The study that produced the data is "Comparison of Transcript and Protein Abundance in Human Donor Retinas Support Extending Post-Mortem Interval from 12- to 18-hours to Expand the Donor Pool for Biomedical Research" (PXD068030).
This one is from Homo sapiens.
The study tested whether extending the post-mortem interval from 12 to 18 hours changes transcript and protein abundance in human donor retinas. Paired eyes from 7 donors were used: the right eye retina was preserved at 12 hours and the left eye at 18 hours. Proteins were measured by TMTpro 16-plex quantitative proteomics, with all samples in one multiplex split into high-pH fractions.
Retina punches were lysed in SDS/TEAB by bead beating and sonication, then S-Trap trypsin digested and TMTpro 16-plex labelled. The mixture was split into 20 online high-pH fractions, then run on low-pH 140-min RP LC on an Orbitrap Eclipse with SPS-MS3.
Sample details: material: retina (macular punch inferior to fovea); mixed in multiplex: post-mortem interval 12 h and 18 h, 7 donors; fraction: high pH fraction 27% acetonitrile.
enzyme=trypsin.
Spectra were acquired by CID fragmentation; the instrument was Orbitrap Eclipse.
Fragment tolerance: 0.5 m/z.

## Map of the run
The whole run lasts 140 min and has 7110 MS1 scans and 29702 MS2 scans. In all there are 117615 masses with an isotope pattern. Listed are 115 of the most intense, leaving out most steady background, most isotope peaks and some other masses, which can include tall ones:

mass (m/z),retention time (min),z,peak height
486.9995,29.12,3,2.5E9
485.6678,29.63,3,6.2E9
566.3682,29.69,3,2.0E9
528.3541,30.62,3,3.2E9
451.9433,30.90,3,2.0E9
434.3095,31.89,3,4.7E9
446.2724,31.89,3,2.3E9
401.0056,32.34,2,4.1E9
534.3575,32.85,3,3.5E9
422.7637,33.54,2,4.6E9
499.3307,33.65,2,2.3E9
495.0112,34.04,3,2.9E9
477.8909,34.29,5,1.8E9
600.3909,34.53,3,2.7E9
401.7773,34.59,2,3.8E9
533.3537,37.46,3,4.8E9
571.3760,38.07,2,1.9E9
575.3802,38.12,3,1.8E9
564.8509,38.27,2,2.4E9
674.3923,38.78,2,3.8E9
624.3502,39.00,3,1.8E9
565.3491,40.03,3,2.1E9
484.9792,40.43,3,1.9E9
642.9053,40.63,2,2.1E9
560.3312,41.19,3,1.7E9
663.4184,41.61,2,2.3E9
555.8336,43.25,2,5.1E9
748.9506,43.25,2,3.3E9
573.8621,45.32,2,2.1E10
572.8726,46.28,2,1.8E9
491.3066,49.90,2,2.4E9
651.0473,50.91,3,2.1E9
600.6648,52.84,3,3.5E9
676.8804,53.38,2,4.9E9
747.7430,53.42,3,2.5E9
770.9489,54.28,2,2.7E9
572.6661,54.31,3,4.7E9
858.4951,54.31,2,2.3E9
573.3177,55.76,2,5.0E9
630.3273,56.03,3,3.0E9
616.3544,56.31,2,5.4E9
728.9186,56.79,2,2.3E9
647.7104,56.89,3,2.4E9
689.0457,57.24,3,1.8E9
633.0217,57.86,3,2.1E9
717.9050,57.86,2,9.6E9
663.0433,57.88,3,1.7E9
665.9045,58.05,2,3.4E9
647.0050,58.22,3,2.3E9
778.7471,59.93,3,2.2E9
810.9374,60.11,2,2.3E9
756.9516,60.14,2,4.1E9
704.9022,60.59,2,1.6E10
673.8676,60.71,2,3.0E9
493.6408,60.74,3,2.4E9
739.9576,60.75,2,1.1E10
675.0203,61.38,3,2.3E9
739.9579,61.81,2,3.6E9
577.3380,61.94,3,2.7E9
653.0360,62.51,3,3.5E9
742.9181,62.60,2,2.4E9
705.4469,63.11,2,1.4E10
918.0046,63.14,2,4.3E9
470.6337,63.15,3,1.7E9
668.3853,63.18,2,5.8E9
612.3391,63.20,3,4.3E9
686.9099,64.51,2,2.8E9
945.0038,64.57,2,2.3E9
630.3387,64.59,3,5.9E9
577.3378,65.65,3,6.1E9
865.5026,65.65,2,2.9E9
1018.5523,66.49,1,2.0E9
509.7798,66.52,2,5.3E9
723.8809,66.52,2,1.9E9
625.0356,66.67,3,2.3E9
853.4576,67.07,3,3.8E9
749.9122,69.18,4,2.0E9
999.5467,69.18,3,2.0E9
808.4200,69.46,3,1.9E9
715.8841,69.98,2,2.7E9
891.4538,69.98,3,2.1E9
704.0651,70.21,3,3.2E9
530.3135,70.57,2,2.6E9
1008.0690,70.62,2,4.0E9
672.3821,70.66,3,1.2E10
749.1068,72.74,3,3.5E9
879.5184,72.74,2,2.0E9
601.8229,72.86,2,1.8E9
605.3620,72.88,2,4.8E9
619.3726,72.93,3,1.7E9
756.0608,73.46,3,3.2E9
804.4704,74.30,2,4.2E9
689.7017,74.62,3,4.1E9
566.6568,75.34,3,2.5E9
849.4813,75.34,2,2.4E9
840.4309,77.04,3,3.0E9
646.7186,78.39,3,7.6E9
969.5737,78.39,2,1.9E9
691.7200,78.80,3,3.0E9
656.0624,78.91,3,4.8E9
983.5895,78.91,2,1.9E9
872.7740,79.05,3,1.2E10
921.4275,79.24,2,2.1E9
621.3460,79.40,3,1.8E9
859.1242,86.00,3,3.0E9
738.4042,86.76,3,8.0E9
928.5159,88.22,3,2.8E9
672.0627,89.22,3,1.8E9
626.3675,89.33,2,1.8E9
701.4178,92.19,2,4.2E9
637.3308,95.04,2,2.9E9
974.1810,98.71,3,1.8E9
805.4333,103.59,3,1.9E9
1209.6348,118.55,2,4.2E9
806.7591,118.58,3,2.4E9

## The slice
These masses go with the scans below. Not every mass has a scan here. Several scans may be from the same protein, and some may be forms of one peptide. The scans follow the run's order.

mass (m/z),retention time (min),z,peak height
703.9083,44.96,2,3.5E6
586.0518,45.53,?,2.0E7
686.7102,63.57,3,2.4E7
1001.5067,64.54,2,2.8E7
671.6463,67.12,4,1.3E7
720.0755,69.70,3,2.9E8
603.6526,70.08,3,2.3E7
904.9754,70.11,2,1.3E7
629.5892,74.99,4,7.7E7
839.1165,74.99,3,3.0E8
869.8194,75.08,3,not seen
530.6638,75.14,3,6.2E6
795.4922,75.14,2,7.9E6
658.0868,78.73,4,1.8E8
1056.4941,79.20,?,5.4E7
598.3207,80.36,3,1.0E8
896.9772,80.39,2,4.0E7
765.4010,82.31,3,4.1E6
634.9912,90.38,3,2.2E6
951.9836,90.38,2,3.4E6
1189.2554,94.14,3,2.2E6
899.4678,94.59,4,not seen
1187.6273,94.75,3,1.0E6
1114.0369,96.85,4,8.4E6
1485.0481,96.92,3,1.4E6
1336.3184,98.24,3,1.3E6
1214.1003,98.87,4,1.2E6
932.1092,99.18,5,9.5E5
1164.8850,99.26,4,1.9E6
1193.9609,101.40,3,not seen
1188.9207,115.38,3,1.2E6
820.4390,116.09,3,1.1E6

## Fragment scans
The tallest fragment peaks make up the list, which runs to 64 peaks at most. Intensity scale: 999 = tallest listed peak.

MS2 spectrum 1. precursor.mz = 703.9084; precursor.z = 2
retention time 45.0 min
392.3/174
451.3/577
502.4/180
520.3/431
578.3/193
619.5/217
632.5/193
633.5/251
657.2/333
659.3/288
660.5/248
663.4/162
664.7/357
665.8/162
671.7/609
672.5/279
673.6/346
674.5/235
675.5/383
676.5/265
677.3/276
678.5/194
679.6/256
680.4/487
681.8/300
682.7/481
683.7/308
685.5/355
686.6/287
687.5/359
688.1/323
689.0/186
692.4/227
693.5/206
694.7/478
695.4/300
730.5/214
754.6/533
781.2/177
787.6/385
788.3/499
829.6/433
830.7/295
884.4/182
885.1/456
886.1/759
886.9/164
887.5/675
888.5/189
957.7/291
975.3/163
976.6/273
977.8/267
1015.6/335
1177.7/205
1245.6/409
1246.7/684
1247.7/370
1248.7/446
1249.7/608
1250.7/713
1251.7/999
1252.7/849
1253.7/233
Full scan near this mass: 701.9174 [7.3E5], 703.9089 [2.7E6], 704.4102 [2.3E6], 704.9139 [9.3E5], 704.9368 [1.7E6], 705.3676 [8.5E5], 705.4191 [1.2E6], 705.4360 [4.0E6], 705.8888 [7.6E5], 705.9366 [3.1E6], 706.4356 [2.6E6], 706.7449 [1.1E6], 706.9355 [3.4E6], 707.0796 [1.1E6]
Sequence: [+304.2071]-SQPLVQFQR (fairly high)
Fragment assignments:
m/z 392.3: b1
m/z 502.4: b2-H2O
m/z 520.3: b2
m/z 578.3: y4
m/z 677.3: y5
m/z 694.7: p-H2O^2
m/z 730.5: b4
m/z 829.6: b5
m/z 830.7: b5 isotope
m/z 887.5: y7
m/z 888.5: y7 isotope
m/z 957.7: b6
m/z 1015.6: y8

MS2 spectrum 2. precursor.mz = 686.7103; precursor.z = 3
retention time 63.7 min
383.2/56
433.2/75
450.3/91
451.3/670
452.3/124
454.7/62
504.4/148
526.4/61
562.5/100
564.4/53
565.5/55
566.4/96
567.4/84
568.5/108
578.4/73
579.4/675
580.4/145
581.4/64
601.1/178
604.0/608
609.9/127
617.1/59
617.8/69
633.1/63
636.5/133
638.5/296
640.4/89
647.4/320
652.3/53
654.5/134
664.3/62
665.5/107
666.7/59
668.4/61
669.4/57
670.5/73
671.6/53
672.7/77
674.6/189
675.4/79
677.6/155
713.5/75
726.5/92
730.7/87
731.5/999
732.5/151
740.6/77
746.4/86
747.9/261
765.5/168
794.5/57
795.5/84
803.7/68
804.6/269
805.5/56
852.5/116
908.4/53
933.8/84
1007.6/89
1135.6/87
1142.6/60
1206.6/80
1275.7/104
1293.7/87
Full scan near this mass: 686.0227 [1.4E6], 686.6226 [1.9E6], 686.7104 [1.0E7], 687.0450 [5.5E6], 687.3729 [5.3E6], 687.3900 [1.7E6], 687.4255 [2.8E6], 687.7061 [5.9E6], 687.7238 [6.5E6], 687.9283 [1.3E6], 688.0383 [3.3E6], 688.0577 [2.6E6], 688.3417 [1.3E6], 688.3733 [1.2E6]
Sequence: [+304.2071]-EFTPEVQASWQK[+304.2071] (high)
Fragment assignments:
m/z 383.2: y3^2
m/z 451.3: y1
m/z 452.3: y1 isotope
m/z 504.4: b6^2
m/z 526.4: y6^2
m/z 568.5: b7^2
m/z 579.4: y2
m/z 580.4: y2 isotope
m/z 604.0: b8^2
m/z 638.5: b9-H2O^2
m/z 640.4: y8^2
m/z 647.4: b9^2
m/z 654.5: a3
m/z 664.3: b3-H2O
m/z 731.5: b10-H2O^2
m/z 740.6: b10^2
m/z 765.5: y3
m/z 795.5: b11-H2O^2
m/z 852.5: y4
m/z 908.4: b5
m/z 1007.6: b6
m/z 1135.6: b7
m/z 1206.6: b8
m/z 1275.7: b9-H2O
m/z 1293.7: b9

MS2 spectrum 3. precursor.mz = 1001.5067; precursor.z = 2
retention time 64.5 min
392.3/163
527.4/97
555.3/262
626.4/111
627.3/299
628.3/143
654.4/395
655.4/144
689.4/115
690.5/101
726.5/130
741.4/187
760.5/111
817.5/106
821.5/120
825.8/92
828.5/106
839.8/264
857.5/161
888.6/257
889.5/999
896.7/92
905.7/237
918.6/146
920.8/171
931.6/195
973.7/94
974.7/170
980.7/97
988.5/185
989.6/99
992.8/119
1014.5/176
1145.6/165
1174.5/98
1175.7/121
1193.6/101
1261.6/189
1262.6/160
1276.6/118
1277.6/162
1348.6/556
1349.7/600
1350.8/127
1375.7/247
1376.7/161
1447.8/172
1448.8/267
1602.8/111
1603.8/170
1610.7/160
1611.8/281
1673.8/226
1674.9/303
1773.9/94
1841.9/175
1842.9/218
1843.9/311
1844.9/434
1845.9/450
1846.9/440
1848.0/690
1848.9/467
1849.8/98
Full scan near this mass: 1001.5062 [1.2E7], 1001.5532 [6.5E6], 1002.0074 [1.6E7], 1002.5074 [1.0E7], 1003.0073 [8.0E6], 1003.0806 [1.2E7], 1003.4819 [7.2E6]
Sequence: [+304.2071]-SYVSSGEMMVGGLAPGR (high)
Fragment assignments:
m/z 392.3: b1
m/z 527.4: a2
m/z 555.3: b2
m/z 626.4: a3
m/z 627.3: y7
m/z 628.3: y7 isotope
m/z 654.4: b3
m/z 655.4: b3 isotope
m/z 726.5: y8
m/z 741.4: b4
m/z 828.5: b5
m/z 857.5: y9
m/z 988.5: y10
m/z 989.6: y10 isotope
m/z 992.8: p-H2O^2
m/z 1014.5: b7
m/z 1145.6: b8
m/z 1174.5: y12
m/z 1261.6: y13
m/z 1262.6: y13 isotope
m/z 1276.6: b9
m/z 1348.6: y14
m/z 1375.7: b10
m/z 1376.7: b10 isotope
m/z 1447.8: y15
m/z 1602.8: b13
m/z 1610.7: y16
m/z 1673.8: b14

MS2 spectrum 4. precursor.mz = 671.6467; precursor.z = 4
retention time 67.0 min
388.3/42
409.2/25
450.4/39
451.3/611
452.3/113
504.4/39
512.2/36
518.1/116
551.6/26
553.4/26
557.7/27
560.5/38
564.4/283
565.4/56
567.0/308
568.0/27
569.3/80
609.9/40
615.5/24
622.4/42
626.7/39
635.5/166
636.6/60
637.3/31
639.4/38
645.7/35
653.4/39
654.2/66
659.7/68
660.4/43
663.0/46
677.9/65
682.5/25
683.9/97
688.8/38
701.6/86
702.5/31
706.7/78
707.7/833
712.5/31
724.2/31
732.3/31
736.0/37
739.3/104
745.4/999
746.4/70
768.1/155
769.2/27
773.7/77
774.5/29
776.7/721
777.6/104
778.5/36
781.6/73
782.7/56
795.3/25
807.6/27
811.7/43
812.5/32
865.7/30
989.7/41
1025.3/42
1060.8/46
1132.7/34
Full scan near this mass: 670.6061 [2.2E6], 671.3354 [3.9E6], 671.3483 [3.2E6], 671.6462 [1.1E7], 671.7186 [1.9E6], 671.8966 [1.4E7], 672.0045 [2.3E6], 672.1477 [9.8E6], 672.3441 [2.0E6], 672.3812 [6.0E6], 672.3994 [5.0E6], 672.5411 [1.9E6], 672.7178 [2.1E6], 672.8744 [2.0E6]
Sequence: QQVHVELDVAK[+304.2071]PDLTAALK[+304.2071] (fairly high)
Fragment assignments:
m/z 451.3: y1
m/z 452.3: y1 isotope
m/z 518.1: b11^3 or y7^2
m/z 564.4: y2
m/z 565.4: y2 isotope
m/z 567.0: y8^2
m/z 635.5: y3
m/z 636.6: y3 isotope
m/z 683.9: b16^3
m/z 707.7: b17^3
m/z 739.3: b18-H2O^3
m/z 745.4: b18^3
m/z 776.7: b11^2
m/z 807.6: y5
m/z 989.7: b15^2
m/z 1132.7: y8

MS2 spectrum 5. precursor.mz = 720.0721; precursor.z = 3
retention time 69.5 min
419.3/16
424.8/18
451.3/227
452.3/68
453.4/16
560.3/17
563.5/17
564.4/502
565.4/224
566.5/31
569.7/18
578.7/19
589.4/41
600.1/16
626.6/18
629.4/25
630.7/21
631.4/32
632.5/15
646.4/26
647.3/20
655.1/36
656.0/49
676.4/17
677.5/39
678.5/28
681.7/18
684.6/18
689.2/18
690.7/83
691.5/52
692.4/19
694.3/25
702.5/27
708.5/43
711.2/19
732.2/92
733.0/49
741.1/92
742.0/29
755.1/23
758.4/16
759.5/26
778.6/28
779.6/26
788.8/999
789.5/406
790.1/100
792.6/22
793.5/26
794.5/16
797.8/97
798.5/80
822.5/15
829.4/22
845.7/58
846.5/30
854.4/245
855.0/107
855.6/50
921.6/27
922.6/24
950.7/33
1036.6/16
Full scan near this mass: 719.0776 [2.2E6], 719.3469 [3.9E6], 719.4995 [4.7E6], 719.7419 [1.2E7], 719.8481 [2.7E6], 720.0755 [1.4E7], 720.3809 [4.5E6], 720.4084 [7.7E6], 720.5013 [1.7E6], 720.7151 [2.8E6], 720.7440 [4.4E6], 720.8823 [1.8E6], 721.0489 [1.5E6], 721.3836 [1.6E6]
Sequence: [+304.2071]-DASLMVTN[+0.9840]DGATILK[+304.2071] (fairly high)
Fragment assignments:
m/z 451.3: y1
m/z 452.3: y1 isotope
m/z 564.4: y2
m/z 565.4: y2 isotope
m/z 677.5: y3
m/z 690.7: b11^2
m/z 741.1: b12^2
m/z 778.6: y4
m/z 788.8: b13-H2O^2
m/z 797.8: b13^2
m/z 854.4: b14^2
m/z 921.6: b6

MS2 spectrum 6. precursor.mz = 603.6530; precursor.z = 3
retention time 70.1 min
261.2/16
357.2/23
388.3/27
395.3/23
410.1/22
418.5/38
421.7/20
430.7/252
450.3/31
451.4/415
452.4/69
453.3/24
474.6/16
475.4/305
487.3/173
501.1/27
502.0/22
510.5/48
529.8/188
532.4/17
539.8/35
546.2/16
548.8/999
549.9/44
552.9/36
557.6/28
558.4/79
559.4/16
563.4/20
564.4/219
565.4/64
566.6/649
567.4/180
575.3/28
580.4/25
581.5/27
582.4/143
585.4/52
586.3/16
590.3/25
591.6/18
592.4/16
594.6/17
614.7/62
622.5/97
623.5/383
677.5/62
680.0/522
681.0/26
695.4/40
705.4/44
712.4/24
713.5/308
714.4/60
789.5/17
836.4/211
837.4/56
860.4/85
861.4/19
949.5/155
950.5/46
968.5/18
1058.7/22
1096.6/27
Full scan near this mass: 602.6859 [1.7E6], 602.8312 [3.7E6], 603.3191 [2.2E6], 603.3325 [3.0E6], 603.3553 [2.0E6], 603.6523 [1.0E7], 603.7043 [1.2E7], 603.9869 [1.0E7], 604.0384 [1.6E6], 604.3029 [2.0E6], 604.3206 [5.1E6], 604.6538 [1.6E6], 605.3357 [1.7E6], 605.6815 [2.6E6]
Sequence: [+304.2071]-VDDAMLM[+15.9949]FDK[+304.2071] (high)
Fragment assignments:
m/z 430.7: y4^2
m/z 451.4: y1
m/z 452.4: y1 isotope
m/z 475.4: b6^2
m/z 487.3: y5^2
m/z 539.8: b7-H2O^2
m/z 548.8: b7^2
m/z 552.9: y6^2
m/z 566.6: y2
m/z 567.4: y2 isotope
m/z 622.5: b8^2
m/z 680.0: b9^2
m/z 695.4: y3-H2O
m/z 705.4: b4
m/z 713.5: y3
m/z 714.4: y3 isotope
m/z 836.4: b5
m/z 837.4: b5 isotope
m/z 860.4: y4
m/z 861.4: y4 isotope
m/z 949.5: b6
m/z 950.5: b6 isotope
m/z 1096.6: b7

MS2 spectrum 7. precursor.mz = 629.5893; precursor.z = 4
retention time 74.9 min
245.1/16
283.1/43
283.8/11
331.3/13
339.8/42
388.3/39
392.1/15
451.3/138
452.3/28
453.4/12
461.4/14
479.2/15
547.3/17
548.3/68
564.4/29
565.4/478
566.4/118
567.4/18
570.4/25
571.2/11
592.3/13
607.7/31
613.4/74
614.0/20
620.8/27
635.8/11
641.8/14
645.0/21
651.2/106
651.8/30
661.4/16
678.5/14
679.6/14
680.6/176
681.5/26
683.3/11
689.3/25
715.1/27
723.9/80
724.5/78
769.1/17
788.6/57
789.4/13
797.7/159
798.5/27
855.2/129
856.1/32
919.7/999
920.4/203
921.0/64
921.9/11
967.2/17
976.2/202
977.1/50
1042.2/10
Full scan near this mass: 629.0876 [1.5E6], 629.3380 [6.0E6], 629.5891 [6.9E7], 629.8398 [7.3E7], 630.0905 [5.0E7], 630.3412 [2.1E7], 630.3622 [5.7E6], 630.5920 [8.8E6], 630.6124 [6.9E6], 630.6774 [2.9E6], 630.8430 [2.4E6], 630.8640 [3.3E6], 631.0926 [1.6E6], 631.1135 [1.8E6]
Sequence: [+304.2071]-VDEFVTHNLSFDEINK[+304.2071] (high)
Fragment assignments:
m/z 283.1: y2^2
m/z 339.8: y3^2
m/z 451.3: y1
m/z 452.3: y1 isotope
m/z 548.3: y2-NH3
m/z 565.4: y2
m/z 566.4: y2 isotope
m/z 680.6: b9^2
m/z 723.9: b10^2
m/z 797.7: b11^2
m/z 855.2: b12^2
m/z 919.7: b13^2
m/z 976.2: b14^2

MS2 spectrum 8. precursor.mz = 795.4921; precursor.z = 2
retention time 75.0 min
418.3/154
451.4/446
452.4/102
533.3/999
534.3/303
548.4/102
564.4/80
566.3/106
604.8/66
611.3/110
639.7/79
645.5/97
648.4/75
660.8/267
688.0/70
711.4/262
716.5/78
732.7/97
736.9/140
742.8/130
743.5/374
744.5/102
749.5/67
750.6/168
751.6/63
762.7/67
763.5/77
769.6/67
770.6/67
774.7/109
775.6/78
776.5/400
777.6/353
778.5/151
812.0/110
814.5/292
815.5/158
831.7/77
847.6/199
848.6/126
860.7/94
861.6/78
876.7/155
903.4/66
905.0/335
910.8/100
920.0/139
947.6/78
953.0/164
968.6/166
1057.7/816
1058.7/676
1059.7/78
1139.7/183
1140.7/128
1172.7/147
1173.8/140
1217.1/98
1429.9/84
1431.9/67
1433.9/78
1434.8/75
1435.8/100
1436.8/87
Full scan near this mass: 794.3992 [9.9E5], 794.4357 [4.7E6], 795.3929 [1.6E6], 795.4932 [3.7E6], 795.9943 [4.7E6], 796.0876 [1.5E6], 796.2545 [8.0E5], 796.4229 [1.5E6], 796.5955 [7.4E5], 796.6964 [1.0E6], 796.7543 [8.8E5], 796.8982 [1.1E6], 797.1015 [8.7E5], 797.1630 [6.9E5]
Sequence: [+304.2071]-IDPLAPLDK[+304.2071] (high)
Fragment assignments:
m/z 418.3: b1
m/z 451.4: y1
m/z 452.4: y1 isotope
m/z 533.3: b2
m/z 534.3: b2 isotope
m/z 548.4: y2-H2O
m/z 566.3: y2
m/z 743.5: b4
m/z 744.5: b4 isotope
m/z 776.5: y4
m/z 814.5: b5
m/z 815.5: b5 isotope
m/z 847.6: y5
m/z 848.6: y5 isotope
m/z 1057.7: y7
m/z 1058.7: y7 isotope
m/z 1139.7: b8
m/z 1140.7: b8 isotope
m/z 1172.7: y8

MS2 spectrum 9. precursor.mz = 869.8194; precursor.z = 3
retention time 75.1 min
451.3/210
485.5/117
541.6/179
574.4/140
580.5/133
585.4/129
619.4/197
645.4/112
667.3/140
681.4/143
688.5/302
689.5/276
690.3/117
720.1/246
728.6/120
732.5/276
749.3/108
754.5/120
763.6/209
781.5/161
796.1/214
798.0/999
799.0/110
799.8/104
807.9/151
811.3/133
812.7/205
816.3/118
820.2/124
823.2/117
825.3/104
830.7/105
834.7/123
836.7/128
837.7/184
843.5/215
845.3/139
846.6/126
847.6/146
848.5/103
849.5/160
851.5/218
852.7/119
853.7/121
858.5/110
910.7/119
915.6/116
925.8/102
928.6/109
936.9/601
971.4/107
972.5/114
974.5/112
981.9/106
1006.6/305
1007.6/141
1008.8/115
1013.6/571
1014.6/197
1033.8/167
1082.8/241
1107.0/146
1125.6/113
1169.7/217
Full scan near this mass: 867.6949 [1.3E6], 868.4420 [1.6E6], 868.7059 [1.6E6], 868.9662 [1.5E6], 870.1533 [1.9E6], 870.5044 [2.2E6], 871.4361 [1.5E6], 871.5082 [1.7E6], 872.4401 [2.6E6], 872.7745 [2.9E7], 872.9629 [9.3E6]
Sequence: [+304.2071]-TPAPQGLLSPTQVPTGLGLDGQR (fairly high)
Fragment assignments:
m/z 574.4: b3
m/z 645.4: y6
m/z 720.1: y14^2
m/z 763.6: y15^2
m/z 781.5: b5-H2O
m/z 798.0: b13^2
m/z 820.2: y16^2
m/z 846.6: b14^2
m/z 925.8: b16^2
m/z 1013.6: y10
m/z 1014.6: y10 isotope
m/z 1082.8: b8
m/z 1169.7: b9

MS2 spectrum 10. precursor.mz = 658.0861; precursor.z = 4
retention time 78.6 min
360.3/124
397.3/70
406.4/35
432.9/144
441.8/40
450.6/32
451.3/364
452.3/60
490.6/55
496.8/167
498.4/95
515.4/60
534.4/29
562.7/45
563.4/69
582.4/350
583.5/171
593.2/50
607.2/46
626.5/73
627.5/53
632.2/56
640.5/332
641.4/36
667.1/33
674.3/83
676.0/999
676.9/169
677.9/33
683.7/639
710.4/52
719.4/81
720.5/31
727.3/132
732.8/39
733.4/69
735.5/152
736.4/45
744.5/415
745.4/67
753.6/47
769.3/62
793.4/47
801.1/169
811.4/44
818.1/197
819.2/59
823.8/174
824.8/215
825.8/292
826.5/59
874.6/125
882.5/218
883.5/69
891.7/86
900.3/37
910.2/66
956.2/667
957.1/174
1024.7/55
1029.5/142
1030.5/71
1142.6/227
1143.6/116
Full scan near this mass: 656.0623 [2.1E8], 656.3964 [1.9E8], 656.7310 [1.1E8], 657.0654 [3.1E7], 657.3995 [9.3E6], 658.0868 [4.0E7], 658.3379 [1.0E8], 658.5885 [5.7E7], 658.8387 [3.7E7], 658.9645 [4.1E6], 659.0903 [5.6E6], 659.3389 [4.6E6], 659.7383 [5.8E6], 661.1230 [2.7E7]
Sequence: [+304.2071]-EEFTAFLHPEEFEHMK[+304.2071] (high)
Fragment assignments:
m/z 360.3: y3^2
m/z 451.3: y1
m/z 452.3: y1 isotope
m/z 496.8: y9^3
m/z 498.4: y5^2
m/z 563.4: b2
m/z 582.4: y2
m/z 583.5: y2 isotope
m/z 640.5: b8^2
m/z 676.0: y8^2
m/z 683.7: b14^3
m/z 710.4: b3
m/z 719.4: y3
m/z 720.5: y3 isotope
m/z 735.5: y9-H2O^2
m/z 744.5: y9^2
m/z 753.6: b10^2
m/z 793.4: b4-H2O
m/z 801.1: y10^2
m/z 811.4: b4
m/z 818.1: b11^2
m/z 874.6: y11^2
m/z 882.5: b5
m/z 883.5: b5 isotope
m/z 891.7: b12^2
m/z 910.2: y12^2
m/z 956.2: b13^2
m/z 1024.7: b14^2
m/z 1029.5: b6
m/z 1030.5: b6 isotope
m/z 1142.6: b7
m/z 1143.6: b7 isotope

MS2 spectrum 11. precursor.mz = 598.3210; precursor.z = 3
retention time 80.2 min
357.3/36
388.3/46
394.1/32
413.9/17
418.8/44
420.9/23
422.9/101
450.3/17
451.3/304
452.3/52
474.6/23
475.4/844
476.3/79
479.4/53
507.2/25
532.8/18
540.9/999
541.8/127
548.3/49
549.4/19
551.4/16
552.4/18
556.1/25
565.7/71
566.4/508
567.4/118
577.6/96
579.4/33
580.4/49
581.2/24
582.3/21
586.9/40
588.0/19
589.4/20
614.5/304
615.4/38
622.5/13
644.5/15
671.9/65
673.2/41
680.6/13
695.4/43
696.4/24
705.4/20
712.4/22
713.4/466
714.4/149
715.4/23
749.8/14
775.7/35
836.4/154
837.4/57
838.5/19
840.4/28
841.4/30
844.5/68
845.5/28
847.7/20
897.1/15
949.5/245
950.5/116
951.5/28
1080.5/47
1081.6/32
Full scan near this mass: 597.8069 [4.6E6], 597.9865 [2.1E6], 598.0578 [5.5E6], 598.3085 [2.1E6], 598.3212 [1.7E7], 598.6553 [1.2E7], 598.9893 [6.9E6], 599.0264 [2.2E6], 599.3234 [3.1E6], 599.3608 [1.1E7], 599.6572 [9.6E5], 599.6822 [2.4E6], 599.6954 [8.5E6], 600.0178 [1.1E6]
Against scan 6, the neutral mass is about 16.00 Da lighter. Shared peaks include that scan's b4, b5, b6, b6^2, y1, y2 and y3. Shifted by that mass, divided by the ion's charge: that scan's b7 to 1080.5, b7^2 to 540.9, b8^2 to 614.5, b9^2 to 671.9, y4 to 844.5.
Sequence: [+304.2071]-VDDAMLMFDK[+304.2071] (high)
Fragment assignments:
m/z 418.8: b5^2
m/z 422.9: y4^2
m/z 451.3: y1
m/z 452.3: y1 isotope
m/z 475.4: b6^2
m/z 479.4: y5^2
m/z 540.9: b7^2
m/z 548.3: y2-H2O
m/z 549.4: y2-H2O isotope
m/z 566.4: y2
m/z 567.4: y2 isotope
m/z 580.4: y7^2
m/z 614.5: b8^2
m/z 671.9: b9^2
m/z 705.4: b4
m/z 713.4: y3
m/z 714.4: y3 isotope
m/z 836.4: b5
m/z 837.4: b5 isotope
m/z 844.5: y4
m/z 845.5: y4 isotope
m/z 949.5: b6
m/z 950.5: b6 isotope
m/z 1080.5: b7
m/z 1081.6: b7 isotope

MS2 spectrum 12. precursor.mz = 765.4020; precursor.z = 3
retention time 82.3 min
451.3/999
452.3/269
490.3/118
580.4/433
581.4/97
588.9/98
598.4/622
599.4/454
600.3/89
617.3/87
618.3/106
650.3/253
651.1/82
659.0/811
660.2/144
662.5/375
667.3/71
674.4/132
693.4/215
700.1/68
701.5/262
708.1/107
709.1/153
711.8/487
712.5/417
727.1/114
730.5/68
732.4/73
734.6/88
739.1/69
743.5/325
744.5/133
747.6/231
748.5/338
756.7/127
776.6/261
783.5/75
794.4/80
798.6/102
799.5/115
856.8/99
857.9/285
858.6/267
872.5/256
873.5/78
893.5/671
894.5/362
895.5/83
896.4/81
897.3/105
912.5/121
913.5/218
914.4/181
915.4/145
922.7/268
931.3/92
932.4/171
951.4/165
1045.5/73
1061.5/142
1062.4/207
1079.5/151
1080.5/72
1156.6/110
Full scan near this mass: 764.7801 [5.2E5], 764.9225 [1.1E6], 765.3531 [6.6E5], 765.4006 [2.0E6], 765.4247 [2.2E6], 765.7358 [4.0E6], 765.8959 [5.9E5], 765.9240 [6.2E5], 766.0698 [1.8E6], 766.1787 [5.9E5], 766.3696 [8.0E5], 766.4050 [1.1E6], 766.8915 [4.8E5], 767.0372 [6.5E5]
Sequence: [+304.2071]-YYYVPADFVEYEK[+304.2071] (high)
Fragment assignments:
m/z 451.3: y1
m/z 452.3: y1 isotope
m/z 580.4: y2
m/z 581.4: y2 isotope
m/z 588.9: b7^2
m/z 617.3: y7^2
m/z 662.5: b8^2
m/z 701.5: y9^2
m/z 711.8: b9^2
m/z 743.5: y3
m/z 744.5: y3 isotope
m/z 776.6: b10^2
m/z 794.4: b3
m/z 872.5: y4
m/z 873.5: y4 isotope
m/z 893.5: b4
m/z 894.5: b4 isotope
m/z 922.7: b12^2

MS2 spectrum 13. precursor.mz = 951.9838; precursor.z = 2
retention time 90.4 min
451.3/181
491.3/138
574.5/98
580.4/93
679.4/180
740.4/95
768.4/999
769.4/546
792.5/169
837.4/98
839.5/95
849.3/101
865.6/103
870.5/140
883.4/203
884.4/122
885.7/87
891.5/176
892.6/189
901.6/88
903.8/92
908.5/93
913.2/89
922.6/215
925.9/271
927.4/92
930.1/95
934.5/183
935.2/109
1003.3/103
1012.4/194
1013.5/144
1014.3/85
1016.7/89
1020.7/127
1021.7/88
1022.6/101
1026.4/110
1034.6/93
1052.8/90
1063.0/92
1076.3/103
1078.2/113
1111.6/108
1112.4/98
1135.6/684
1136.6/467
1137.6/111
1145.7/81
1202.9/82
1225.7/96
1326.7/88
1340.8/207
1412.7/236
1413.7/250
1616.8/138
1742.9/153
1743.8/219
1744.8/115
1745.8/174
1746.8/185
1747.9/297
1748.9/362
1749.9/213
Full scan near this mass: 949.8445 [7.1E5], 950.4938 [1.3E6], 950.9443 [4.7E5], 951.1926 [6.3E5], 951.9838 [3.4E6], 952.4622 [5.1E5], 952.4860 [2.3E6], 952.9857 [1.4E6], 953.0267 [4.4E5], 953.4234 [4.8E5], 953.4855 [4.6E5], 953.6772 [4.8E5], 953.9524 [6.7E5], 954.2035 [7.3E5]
Sequence: [+304.2071]-WSTLVEDYGMELR (high)
Fragment assignments:
m/z 491.3: b1
m/z 679.4: b3
m/z 768.4: y6
m/z 769.4: y6 isotope
m/z 792.5: b4
m/z 883.4: y7
m/z 884.4: y7 isotope
m/z 891.5: b5
m/z 1012.4: y8
m/z 1013.5: y8 isotope
m/z 1020.7: b6
m/z 1021.7: b6 isotope
m/z 1111.6: y9
m/z 1135.6: b7
m/z 1136.6: b7 isotope
m/z 1412.7: y12
m/z 1413.7: y12 isotope

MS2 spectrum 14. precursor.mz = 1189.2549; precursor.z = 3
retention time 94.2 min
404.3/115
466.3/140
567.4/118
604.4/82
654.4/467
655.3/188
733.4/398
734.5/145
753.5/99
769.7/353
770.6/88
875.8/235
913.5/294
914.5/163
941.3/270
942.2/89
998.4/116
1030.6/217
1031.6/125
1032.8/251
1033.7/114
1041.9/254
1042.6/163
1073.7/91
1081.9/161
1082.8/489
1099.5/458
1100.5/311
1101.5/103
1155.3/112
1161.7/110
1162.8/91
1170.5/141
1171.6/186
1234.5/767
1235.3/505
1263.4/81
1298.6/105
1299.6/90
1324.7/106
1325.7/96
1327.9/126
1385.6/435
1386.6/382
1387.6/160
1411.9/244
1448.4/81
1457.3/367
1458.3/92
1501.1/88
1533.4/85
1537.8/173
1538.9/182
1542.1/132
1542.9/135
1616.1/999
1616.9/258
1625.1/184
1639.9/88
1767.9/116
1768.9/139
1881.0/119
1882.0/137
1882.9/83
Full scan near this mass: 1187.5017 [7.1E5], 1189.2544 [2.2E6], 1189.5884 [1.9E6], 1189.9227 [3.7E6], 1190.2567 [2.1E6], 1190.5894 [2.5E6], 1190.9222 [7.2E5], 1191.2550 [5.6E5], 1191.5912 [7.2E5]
Sequence: [+304.2071]-VSLEPSIMYNVTELNSVSQAGEC[+57.0215]VSTFGSR (high)
Fragment assignments:
m/z 404.3: b1
m/z 466.3: y4
m/z 567.4: y5
m/z 604.4: b3
m/z 654.4: y6
m/z 655.3: y6 isotope
m/z 733.4: b4
m/z 734.5: b4 isotope
m/z 753.5: y7
m/z 769.7: b11^2
m/z 913.5: y8
m/z 914.5: y8 isotope
m/z 998.4: b15^2
m/z 1030.6: b7
m/z 1031.6: b7 isotope
m/z 1032.8: b16-H2O^2
m/z 1041.9: b16^2
m/z 1099.5: y10
m/z 1100.5: y10 isotope
m/z 1161.7: b8
m/z 1162.8: b8 isotope
m/z 1170.5: y11
m/z 1234.5: b20^2
m/z 1298.6: y12
m/z 1299.6: y12 isotope
m/z 1324.7: b9
m/z 1325.7: b9 isotope
m/z 1385.6: y13
m/z 1386.6: y13 isotope
m/z 1537.8: b11
m/z 1767.9: b13
m/z 1768.9: b13 isotope
m/z 1881.0: b14
m/z 1882.0: b14 isotope

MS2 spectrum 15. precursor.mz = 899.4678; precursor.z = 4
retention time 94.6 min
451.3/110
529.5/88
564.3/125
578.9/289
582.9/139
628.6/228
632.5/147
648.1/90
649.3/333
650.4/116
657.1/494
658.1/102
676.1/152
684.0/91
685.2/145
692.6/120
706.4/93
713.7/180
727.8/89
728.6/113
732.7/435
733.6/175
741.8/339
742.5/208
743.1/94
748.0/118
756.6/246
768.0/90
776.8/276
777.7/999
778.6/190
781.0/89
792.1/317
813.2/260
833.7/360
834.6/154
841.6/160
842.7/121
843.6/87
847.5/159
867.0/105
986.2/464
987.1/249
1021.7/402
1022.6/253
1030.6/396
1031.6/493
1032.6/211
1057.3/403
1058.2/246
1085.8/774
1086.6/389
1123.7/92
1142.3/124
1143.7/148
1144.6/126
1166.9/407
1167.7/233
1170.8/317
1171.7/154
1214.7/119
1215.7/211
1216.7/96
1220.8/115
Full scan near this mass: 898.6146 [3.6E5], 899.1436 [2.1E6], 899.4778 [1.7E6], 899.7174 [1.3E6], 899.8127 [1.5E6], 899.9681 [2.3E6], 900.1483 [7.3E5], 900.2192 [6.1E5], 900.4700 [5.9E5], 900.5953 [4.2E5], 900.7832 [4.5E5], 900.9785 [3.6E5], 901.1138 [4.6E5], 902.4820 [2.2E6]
Sequence: [+304.2071]-SGTVPTPLVVGLGAAC[+57.0215]EVAQQEMEYDHK[+304.2071] (high)
Fragment assignments:
m/z 451.3: y1
m/z 628.6: y7^2 or b10^2
m/z 649.3: b4
m/z 650.4: b4 isotope
m/z 756.6: y9^2
m/z 777.7: b14^2
m/z 792.1: y10^2
m/z 813.2: b15^2
m/z 841.6: y11^2
m/z 847.5: b6
m/z 986.2: y13^2
m/z 1021.7: y14^2
m/z 1057.3: y15^2
m/z 1085.8: y16^2
m/z 1142.3: y17^2
m/z 1170.8: b21^2 or y18^2

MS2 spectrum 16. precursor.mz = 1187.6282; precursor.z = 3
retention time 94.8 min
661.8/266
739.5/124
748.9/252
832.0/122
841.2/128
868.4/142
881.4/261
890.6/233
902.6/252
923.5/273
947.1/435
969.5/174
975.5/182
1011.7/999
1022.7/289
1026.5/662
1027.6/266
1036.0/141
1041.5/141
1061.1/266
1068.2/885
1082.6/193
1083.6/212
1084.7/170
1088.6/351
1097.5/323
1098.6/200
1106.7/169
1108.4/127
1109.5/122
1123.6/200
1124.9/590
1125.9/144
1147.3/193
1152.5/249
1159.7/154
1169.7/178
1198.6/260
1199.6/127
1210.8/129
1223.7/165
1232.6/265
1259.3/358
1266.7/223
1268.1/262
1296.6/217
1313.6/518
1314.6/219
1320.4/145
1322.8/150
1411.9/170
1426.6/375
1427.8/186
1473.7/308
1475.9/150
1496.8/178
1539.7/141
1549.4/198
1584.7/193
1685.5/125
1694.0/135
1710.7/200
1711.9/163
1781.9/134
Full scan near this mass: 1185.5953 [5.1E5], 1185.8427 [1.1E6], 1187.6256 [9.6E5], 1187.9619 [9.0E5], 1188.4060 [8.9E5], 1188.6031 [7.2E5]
Sequence: [+304.2071]-K[+304.2071]EIEVDSSPSVLEILDTAGTEQFASMR (high)
Fragment assignments:
m/z 661.8: b6^2
m/z 739.5: y6
m/z 748.9: b8^2
m/z 841.2: b10^2
m/z 868.4: y7
m/z 890.6: b11^2
m/z 947.1: b12^2
m/z 969.5: y8
m/z 1011.7: b13^2
m/z 1026.5: y9
m/z 1027.6: y9 isotope
m/z 1068.2: b14^2
m/z 1097.5: y10
m/z 1098.6: y10 isotope
m/z 1124.9: b15^2
m/z 1198.6: y11
m/z 1199.6: y11 isotope
m/z 1223.7: b17-H2O^2
m/z 1232.6: b17^2
m/z 1259.3: b18-H2O^2
m/z 1296.6: b19^2 or y12-NH3
m/z 1313.6: y12
m/z 1314.6: y12 isotope
m/z 1322.8: b6
m/z 1411.9: b21^2
m/z 1426.6: y13
m/z 1427.8: y13 isotope
m/z 1475.9: b22^2
m/z 1496.8: b8
m/z 1539.7: y14
m/z 1549.4: b23^2
m/z 1584.7: b24^2
m/z 1694.0: b26^2
m/z 1781.9: y16

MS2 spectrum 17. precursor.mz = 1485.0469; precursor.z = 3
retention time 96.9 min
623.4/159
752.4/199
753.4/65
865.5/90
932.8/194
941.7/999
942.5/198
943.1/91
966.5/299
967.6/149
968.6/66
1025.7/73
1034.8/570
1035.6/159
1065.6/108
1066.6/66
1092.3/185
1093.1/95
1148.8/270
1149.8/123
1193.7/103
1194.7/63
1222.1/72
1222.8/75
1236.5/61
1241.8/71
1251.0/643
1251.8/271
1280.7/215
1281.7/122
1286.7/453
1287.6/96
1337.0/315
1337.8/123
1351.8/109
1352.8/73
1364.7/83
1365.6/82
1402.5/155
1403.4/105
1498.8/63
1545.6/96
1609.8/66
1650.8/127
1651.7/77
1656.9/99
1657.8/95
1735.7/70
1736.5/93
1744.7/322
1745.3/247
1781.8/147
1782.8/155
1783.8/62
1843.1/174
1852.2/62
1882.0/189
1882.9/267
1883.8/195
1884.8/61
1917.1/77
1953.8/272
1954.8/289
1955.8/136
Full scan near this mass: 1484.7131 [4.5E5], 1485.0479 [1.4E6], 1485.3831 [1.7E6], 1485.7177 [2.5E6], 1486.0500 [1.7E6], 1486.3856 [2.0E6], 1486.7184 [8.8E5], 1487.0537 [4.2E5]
Sequence: [+304.2071]-QAIDDDC[+57.0215]NQTGQMTAGFLDWPQGTFASQVTLEGDK[+304.2071] (high)
Fragment assignments:
m/z 623.4: y3
m/z 752.4: y4
m/z 753.4: y4 isotope
m/z 865.5: y5
m/z 941.7: y15^2
m/z 966.5: y6
m/z 967.6: y6 isotope
m/z 1034.8: y16^2
m/z 1065.6: y7
m/z 1066.6: y7 isotope
m/z 1092.3: y17^2
m/z 1148.8: y18^2
m/z 1193.7: y8
m/z 1194.7: y8 isotope
m/z 1222.1: y19^2
m/z 1236.5: b8
m/z 1241.8: y20-H2O^2
m/z 1251.0: y20^2
m/z 1280.7: y9
m/z 1281.7: y9 isotope
m/z 1337.0: y22^2
m/z 1351.8: y10
m/z 1352.8: y10 isotope
m/z 1364.7: b9
m/z 1365.6: b9 isotope
m/z 1402.5: y23^2
m/z 1498.8: y11
m/z 1545.6: y26^2
m/z 1650.8: b12
m/z 1651.7: b12 isotope
m/z 1656.9: y13
m/z 1657.8: y13 isotope
m/z 1744.7: b29^2
m/z 1781.8: b13
m/z 1782.8: b13 isotope
m/z 1882.0: y15
m/z 1882.9: b14
m/z 1883.8: b14 isotope
m/z 1953.8: b15
m/z 1954.8: b15 isotope

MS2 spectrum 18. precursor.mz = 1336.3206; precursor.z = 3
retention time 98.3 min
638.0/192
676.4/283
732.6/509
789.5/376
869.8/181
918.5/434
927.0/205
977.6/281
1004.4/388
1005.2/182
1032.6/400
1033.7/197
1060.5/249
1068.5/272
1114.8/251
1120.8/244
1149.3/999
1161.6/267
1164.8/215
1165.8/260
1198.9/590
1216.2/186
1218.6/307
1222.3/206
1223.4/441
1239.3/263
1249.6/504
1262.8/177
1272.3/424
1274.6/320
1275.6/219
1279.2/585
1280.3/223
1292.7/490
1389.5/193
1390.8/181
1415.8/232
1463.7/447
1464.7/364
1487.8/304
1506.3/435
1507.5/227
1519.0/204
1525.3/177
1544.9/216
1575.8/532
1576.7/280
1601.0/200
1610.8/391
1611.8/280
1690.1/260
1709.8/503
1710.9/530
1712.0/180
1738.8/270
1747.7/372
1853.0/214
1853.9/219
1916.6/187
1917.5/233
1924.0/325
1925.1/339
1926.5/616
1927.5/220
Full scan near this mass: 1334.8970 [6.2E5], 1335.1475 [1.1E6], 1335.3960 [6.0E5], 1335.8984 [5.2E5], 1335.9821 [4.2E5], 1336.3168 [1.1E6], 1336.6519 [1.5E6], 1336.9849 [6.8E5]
Sequence: [+304.2071]-EEILENWNMFVGSQATNYGEDLTK[+304.2071]N[+0.9840]HDEL at M+1 (fairly high)
Fragment assignments:
m/z 638.0: y8^2
m/z 676.4: b3
m/z 732.6: b9^2
m/z 789.5: b4
m/z 918.5: b5
m/z 927.0: y13^2
m/z 977.6: y14^2
m/z 1032.6: b6
m/z 1033.7: b6 isotope
m/z 1060.5: y6
m/z 1120.8: y17^2
m/z 1149.3: y18^2
m/z 1161.6: y7
m/z 1198.9: y19^2
m/z 1216.2: b18^2
m/z 1218.6: b7
m/z 1249.6: b27^3
m/z 1272.3: y20^2
m/z 1274.6: y8
m/z 1275.6: y8 isotope
m/z 1463.7: b9
m/z 1464.7: b9 isotope
m/z 1487.8: y23^2
m/z 1544.9: y24^2
m/z 1575.8: y11
m/z 1576.7: y11 isotope
m/z 1610.8: b10
m/z 1611.8: b10 isotope
m/z 1690.1: b24^2
m/z 1709.8: b11
m/z 1710.9: b11 isotope
m/z 1738.8: y12
m/z 1747.7: b25^2
m/z 1853.0: y13

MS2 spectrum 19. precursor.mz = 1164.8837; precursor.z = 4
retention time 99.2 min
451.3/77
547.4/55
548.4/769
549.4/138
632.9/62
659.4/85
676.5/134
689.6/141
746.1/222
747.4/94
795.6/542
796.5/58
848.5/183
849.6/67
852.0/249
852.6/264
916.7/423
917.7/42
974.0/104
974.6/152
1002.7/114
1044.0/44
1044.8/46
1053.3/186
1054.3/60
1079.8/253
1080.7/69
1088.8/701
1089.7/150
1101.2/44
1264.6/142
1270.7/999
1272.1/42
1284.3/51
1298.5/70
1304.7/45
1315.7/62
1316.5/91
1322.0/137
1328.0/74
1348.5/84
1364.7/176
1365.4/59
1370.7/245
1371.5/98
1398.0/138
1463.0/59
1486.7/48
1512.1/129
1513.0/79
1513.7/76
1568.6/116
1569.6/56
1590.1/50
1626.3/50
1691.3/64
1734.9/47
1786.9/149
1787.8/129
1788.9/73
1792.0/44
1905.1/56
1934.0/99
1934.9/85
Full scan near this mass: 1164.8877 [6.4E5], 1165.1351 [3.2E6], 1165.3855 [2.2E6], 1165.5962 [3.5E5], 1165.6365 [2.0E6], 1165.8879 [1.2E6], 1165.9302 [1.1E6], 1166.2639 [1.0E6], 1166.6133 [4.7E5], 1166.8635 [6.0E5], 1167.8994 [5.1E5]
Sequence: [+304.2071]-VK[+304.2071]PDSEILVIEN[+0.9840]GTAFPFQVEVLDESDNITAQPK[+304.2071] (fairly high)
Fragment assignments:
m/z 451.3: y1
m/z 548.4: y2
m/z 549.4: y2 isotope
m/z 632.9: b6^2
m/z 659.4: y3-NH3
m/z 676.5: y3
m/z 689.6: b7^2
m/z 746.1: b8^2
m/z 747.4: y4
m/z 795.6: b9^2
m/z 848.5: y5
m/z 849.6: y5 isotope
m/z 852.0: b10^2
m/z 916.7: b11^2
m/z 974.0: b12^2
m/z 1002.7: b13^2
m/z 1053.3: b14^2
m/z 1079.8: b15-H2O^2
m/z 1088.8: b15^2
m/z 1264.6: b6
m/z 1284.3: b18^2
m/z 1348.5: b19^2
m/z 1398.0: b20^2
m/z 1512.1: b22^2
m/z 1568.6: b23^2
m/z 1590.1: b9
m/z 1626.3: b24^2
m/z 1905.1: b29^2

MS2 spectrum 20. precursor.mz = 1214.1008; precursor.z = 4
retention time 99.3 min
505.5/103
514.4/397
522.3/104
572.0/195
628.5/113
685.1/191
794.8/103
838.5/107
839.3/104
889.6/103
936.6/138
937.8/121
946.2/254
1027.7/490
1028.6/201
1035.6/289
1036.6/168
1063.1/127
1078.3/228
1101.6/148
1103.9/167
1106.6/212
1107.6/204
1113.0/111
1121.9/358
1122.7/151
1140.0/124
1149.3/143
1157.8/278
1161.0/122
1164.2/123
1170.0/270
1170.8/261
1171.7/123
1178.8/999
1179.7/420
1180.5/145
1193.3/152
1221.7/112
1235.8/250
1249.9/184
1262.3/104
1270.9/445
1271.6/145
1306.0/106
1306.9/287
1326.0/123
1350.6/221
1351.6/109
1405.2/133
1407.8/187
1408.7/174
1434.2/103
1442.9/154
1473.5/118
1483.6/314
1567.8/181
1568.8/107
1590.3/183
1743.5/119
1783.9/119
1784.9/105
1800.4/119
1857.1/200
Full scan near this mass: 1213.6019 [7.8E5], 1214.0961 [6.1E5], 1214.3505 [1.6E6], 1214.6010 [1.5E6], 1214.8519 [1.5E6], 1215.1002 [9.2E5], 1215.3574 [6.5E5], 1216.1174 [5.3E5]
Sequence: [+304.2071]-LQQDFVADWC[+57.0215]SEGEC[+57.0215]LAAINSTYNTSGYILDPHTAVAK[+304.2071] (high)
Fragment assignments:
m/z 514.4: y7^2
m/z 522.3: y2
m/z 572.0: y8^2
m/z 628.5: y9^2
m/z 685.1: y10^2
m/z 838.5: y13^2
m/z 936.6: b5
m/z 946.2: y15^2
m/z 1027.7: y7
m/z 1028.6: y7 isotope
m/z 1035.6: b6
m/z 1036.6: b6 isotope
m/z 1078.3: y17^2
m/z 1106.6: b7
m/z 1121.9: y18^2
m/z 1178.8: y19^2
m/z 1221.7: b8
m/z 1249.9: b19^2
m/z 1270.9: y21^2
m/z 1407.8: b9
m/z 1408.7: b9 isotope
m/z 1442.9: y24^2
m/z 1567.8: b10
m/z 1568.8: b10 isotope
m/z 1743.5: b28^2
m/z 1783.9: b12
m/z 1784.9: b12 isotope

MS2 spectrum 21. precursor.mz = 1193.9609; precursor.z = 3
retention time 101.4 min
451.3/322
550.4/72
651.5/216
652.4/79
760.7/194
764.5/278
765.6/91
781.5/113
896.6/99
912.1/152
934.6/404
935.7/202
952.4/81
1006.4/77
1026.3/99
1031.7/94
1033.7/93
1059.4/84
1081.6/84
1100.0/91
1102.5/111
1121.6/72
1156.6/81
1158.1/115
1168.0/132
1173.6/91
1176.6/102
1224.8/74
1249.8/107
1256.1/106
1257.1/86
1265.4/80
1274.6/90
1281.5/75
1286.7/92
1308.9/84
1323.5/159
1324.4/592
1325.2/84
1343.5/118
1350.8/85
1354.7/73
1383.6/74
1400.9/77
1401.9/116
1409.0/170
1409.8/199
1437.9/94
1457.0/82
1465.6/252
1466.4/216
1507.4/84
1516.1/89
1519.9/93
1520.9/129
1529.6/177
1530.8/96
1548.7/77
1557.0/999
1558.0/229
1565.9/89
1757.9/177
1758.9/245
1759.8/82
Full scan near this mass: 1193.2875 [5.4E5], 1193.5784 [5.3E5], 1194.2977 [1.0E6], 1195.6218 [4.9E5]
Sequence: [+304.2071]-YTIVDGDGADAFDISTDPNFQVGIITVK[+304.2071] (high)
Fragment assignments:
m/z 451.3: y1
m/z 550.4: y2
m/z 651.5: y3
m/z 652.4: y3 isotope
m/z 760.7: y11^2
m/z 764.5: y4
m/z 765.6: y4 isotope
m/z 781.5: b4
m/z 896.6: b5
m/z 912.1: y14^2
m/z 934.6: y6
m/z 935.7: y6 isotope
m/z 1026.3: y16^2
m/z 1033.7: y7
m/z 1100.0: y17^2
m/z 1308.9: y9
m/z 1323.5: b22^2
m/z 1354.7: a11
m/z 1409.0: b24^2
m/z 1516.1: b26^2
m/z 1519.9: y11
m/z 1557.0: y27^2
m/z 1757.9: b14

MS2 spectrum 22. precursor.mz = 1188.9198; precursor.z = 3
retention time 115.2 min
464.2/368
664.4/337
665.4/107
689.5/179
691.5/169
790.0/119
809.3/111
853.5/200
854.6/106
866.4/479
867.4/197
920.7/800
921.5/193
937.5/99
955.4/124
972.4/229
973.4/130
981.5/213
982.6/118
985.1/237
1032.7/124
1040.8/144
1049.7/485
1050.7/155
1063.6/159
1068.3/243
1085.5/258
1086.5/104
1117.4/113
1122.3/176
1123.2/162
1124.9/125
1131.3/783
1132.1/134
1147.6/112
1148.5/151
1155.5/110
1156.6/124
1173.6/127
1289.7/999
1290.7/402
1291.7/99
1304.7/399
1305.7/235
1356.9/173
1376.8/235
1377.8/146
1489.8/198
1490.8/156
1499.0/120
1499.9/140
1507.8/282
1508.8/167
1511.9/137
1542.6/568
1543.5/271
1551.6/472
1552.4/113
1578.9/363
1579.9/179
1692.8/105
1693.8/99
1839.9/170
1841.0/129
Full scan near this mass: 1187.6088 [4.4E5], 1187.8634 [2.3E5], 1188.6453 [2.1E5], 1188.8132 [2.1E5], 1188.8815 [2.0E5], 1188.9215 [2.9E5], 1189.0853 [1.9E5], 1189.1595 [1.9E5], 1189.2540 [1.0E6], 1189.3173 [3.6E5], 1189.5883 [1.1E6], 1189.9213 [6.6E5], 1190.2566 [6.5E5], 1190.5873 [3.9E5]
Sequence: [+304.2071]-C[+57.0215]LIDQELLSMANFEEYIPLDSDTVSTTR (fairly high)
Fragment assignments:
m/z 464.2: y4
m/z 664.4: y6
m/z 665.4: y6 isotope
m/z 691.5: b3
m/z 790.0: y14-H2O^2 or b11^2
m/z 866.4: y8
m/z 867.4: y8 isotope
m/z 920.7: b13^2
m/z 981.5: y9
m/z 982.6: y9 isotope
m/z 985.1: b14^2 or y17-H2O^2
m/z 1040.8: b15-H2O^2
m/z 1049.7: b15^2
m/z 1063.6: b6
m/z 1131.3: b16^2
m/z 1173.6: y11-H2O
m/z 1289.7: b8
m/z 1290.7: b8 isotope
m/z 1304.7: y12
m/z 1305.7: y12 isotope
m/z 1376.8: b9
m/z 1377.8: b9 isotope
m/z 1489.8: b10-H2O
m/z 1507.8: b10
m/z 1508.8: b10 isotope
m/z 1551.6: b24^2
m/z 1578.9: b11
m/z 1579.9: b11 isotope
m/z 1692.8: b12
m/z 1693.8: b12 isotope
m/z 1839.9: b13
m/z 1841.0: b13 isotope

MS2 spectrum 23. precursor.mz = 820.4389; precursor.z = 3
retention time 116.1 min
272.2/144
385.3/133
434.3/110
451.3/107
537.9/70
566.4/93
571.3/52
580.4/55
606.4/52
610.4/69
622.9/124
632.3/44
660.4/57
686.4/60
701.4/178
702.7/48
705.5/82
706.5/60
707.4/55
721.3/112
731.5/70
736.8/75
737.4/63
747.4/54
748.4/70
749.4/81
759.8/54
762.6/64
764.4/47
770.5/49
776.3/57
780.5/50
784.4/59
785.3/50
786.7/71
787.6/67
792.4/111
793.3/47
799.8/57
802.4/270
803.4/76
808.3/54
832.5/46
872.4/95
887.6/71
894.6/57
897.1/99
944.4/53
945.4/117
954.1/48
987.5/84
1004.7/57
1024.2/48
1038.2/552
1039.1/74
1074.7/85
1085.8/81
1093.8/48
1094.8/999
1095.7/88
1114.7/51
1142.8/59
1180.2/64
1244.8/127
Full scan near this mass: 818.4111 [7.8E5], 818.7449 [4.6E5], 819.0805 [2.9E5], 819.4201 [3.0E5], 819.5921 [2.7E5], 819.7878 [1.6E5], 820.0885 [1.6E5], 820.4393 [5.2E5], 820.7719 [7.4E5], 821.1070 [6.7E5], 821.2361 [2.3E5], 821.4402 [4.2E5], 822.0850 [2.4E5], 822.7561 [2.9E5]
Sequence: [+304.2071]-ELLATLEGLDLDGEDWLPR (high)
Fragment assignments:
m/z 272.2: y2
m/z 385.3: y3
m/z 434.3: b1
m/z 566.4: b8^2
m/z 571.3: y4
m/z 622.9: b9^2
m/z 660.4: b3
m/z 686.4: y5
m/z 731.5: b4
m/z 832.5: b5
m/z 872.4: y7
m/z 887.6: b14^2
m/z 945.4: b15^2
m/z 987.5: y8
m/z 1038.2: b16^2
m/z 1074.7: b7
m/z 1085.8: b17-H2O^2
m/z 1094.8: b17^2
m/z 1244.8: b9

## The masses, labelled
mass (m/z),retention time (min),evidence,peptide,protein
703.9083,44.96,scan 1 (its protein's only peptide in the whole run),[+304.2071]-SQPLVQFQR,FAM171A2 (rests on one peptide)
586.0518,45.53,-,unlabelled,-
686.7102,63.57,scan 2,[+304.2071]-EFTPEVQASWQK[+304.2071],HBG2 (or a close relative)
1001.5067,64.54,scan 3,[+304.2071]-SYVSSGEMMVGGLAPGR,GFAP
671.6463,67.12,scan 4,QQVHVELDVAK[+304.2071]PDLTAALK[+304.2071],GFAP
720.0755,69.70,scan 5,[+304.2071]-DASLMVTN[+0.9840]DGATILK[+304.2071],CCT2
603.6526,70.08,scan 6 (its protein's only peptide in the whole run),[+304.2071]-VDDAMLM[+15.9949]FDK[+304.2071],MSI1 (rests on one peptide)
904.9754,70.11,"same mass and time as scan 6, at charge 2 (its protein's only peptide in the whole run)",[+304.2071]-VDDAMLM[+15.9949]FDK[+304.2071],MSI1 (rests on one peptide)
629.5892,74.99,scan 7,[+304.2071]-VDEFVTHNLSFDEINK[+304.2071],ADH5
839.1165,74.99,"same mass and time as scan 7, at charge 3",[+304.2071]-VDEFVTHNLSFDEINK[+304.2071],ADH5
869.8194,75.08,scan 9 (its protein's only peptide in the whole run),[+304.2071]-TPAPQGLLSPTQVPTGLGLDGQR,CABLES2 (rests on one peptide)
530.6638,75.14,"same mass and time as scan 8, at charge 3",[+304.2071]-IDPLAPLDK[+304.2071],ADH5
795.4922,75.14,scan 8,[+304.2071]-IDPLAPLDK[+304.2071],ADH5
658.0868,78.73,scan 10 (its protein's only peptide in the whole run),[+304.2071]-EEFTAFLHPEEFEHMK[+304.2071],RCN1 (rests on one peptide)
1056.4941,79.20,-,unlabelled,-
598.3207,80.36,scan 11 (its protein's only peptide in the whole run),[+304.2071]-VDDAMLMFDK[+304.2071],MSI1 (rests on one peptide)
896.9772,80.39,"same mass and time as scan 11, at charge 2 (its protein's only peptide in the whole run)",[+304.2071]-VDDAMLMFDK[+304.2071],MSI1 (rests on one peptide)
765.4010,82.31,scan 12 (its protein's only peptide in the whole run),[+304.2071]-YYYVPADFVEYEK[+304.2071],PHKB (rests on one peptide)
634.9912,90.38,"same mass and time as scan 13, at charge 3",[+304.2071]-WSTLVEDYGMELR,PSMD12
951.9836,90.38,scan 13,[+304.2071]-WSTLVEDYGMELR,PSMD12
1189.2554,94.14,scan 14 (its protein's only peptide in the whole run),[+304.2071]-VSLEPSIMYNVTELNSVSQAGEC[+57.0215]VSTFGSR,TRAPPC13 (rests on one peptide)
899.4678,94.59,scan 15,[+304.2071]-SGTVPTPLVVGLGAAC[+57.0215]EVAQQEMEYDHK[+304.2071],NFS1
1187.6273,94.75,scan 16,[+304.2071]-K[+304.2071]EIEVDSSPSVLEILDTAGTEQFASMR,RAP2B (or a close relative)
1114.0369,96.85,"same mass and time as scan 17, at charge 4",[+304.2071]-QAIDDDC[+57.0215]NQTGQMTAGFLDWPQGTFASQVTLEGDK[+304.2071],ETFB
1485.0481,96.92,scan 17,[+304.2071]-QAIDDDC[+57.0215]NQTGQMTAGFLDWPQGTFASQVTLEGDK[+304.2071],ETFB
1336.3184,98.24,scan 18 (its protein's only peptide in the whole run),[+304.2071]-EEILENWNMFVGSQATNYGEDLTK[+304.2071]N[+0.9840]HDEL at M+1,RCN1 (rests on one peptide)
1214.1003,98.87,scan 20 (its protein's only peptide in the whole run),[+304.2071]-LQQDFVADWC[+57.0215]SEGEC[+57.0215]LAAINSTYNTSGYILDPHTAVAK[+304.2071],THNSL1 (rests on one peptide)
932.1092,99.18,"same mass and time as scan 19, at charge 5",[+304.2071]-VK[+304.2071]PDSEILVIEN[+0.9840]GTAFPFQVEVLDESDNITAQPK[+304.2071],SMCHD1
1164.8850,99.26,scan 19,[+304.2071]-VK[+304.2071]PDSEILVIEN[+0.9840]GTAFPFQVEVLDESDNITAQPK[+304.2071],SMCHD1
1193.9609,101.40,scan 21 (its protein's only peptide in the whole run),[+304.2071]-YTIVDGDGADAFDISTDPNFQVGIITVK[+304.2071],CDH20 (rests on one peptide)
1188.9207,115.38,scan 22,[+304.2071]-C[+57.0215]LIDQELLSMANFEEYIPLDSDTVSTTR,MSH6
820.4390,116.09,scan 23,[+304.2071]-ELLATLEGLDLDGEDWLPR,PARP10

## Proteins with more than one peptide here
- Scans 3 and 4: 2 peptides of Glial fibrillary acidic protein (GFAP, P14136). These scans cover residues 13-29 and 218-236 of its 432 residues.
- Scans 7 and 8: 2 peptides of Alcohol dehydrogenase class-3 (ADH5, P11766). These scans cover residues 160-168 and 342-357 of its 374 residues.
- Scans 10 and 18: 2 peptides of Reticulocalbin-1 (RCN1, Q15293). These scans cover residues 189-204 and 303-331 of its 331 residues.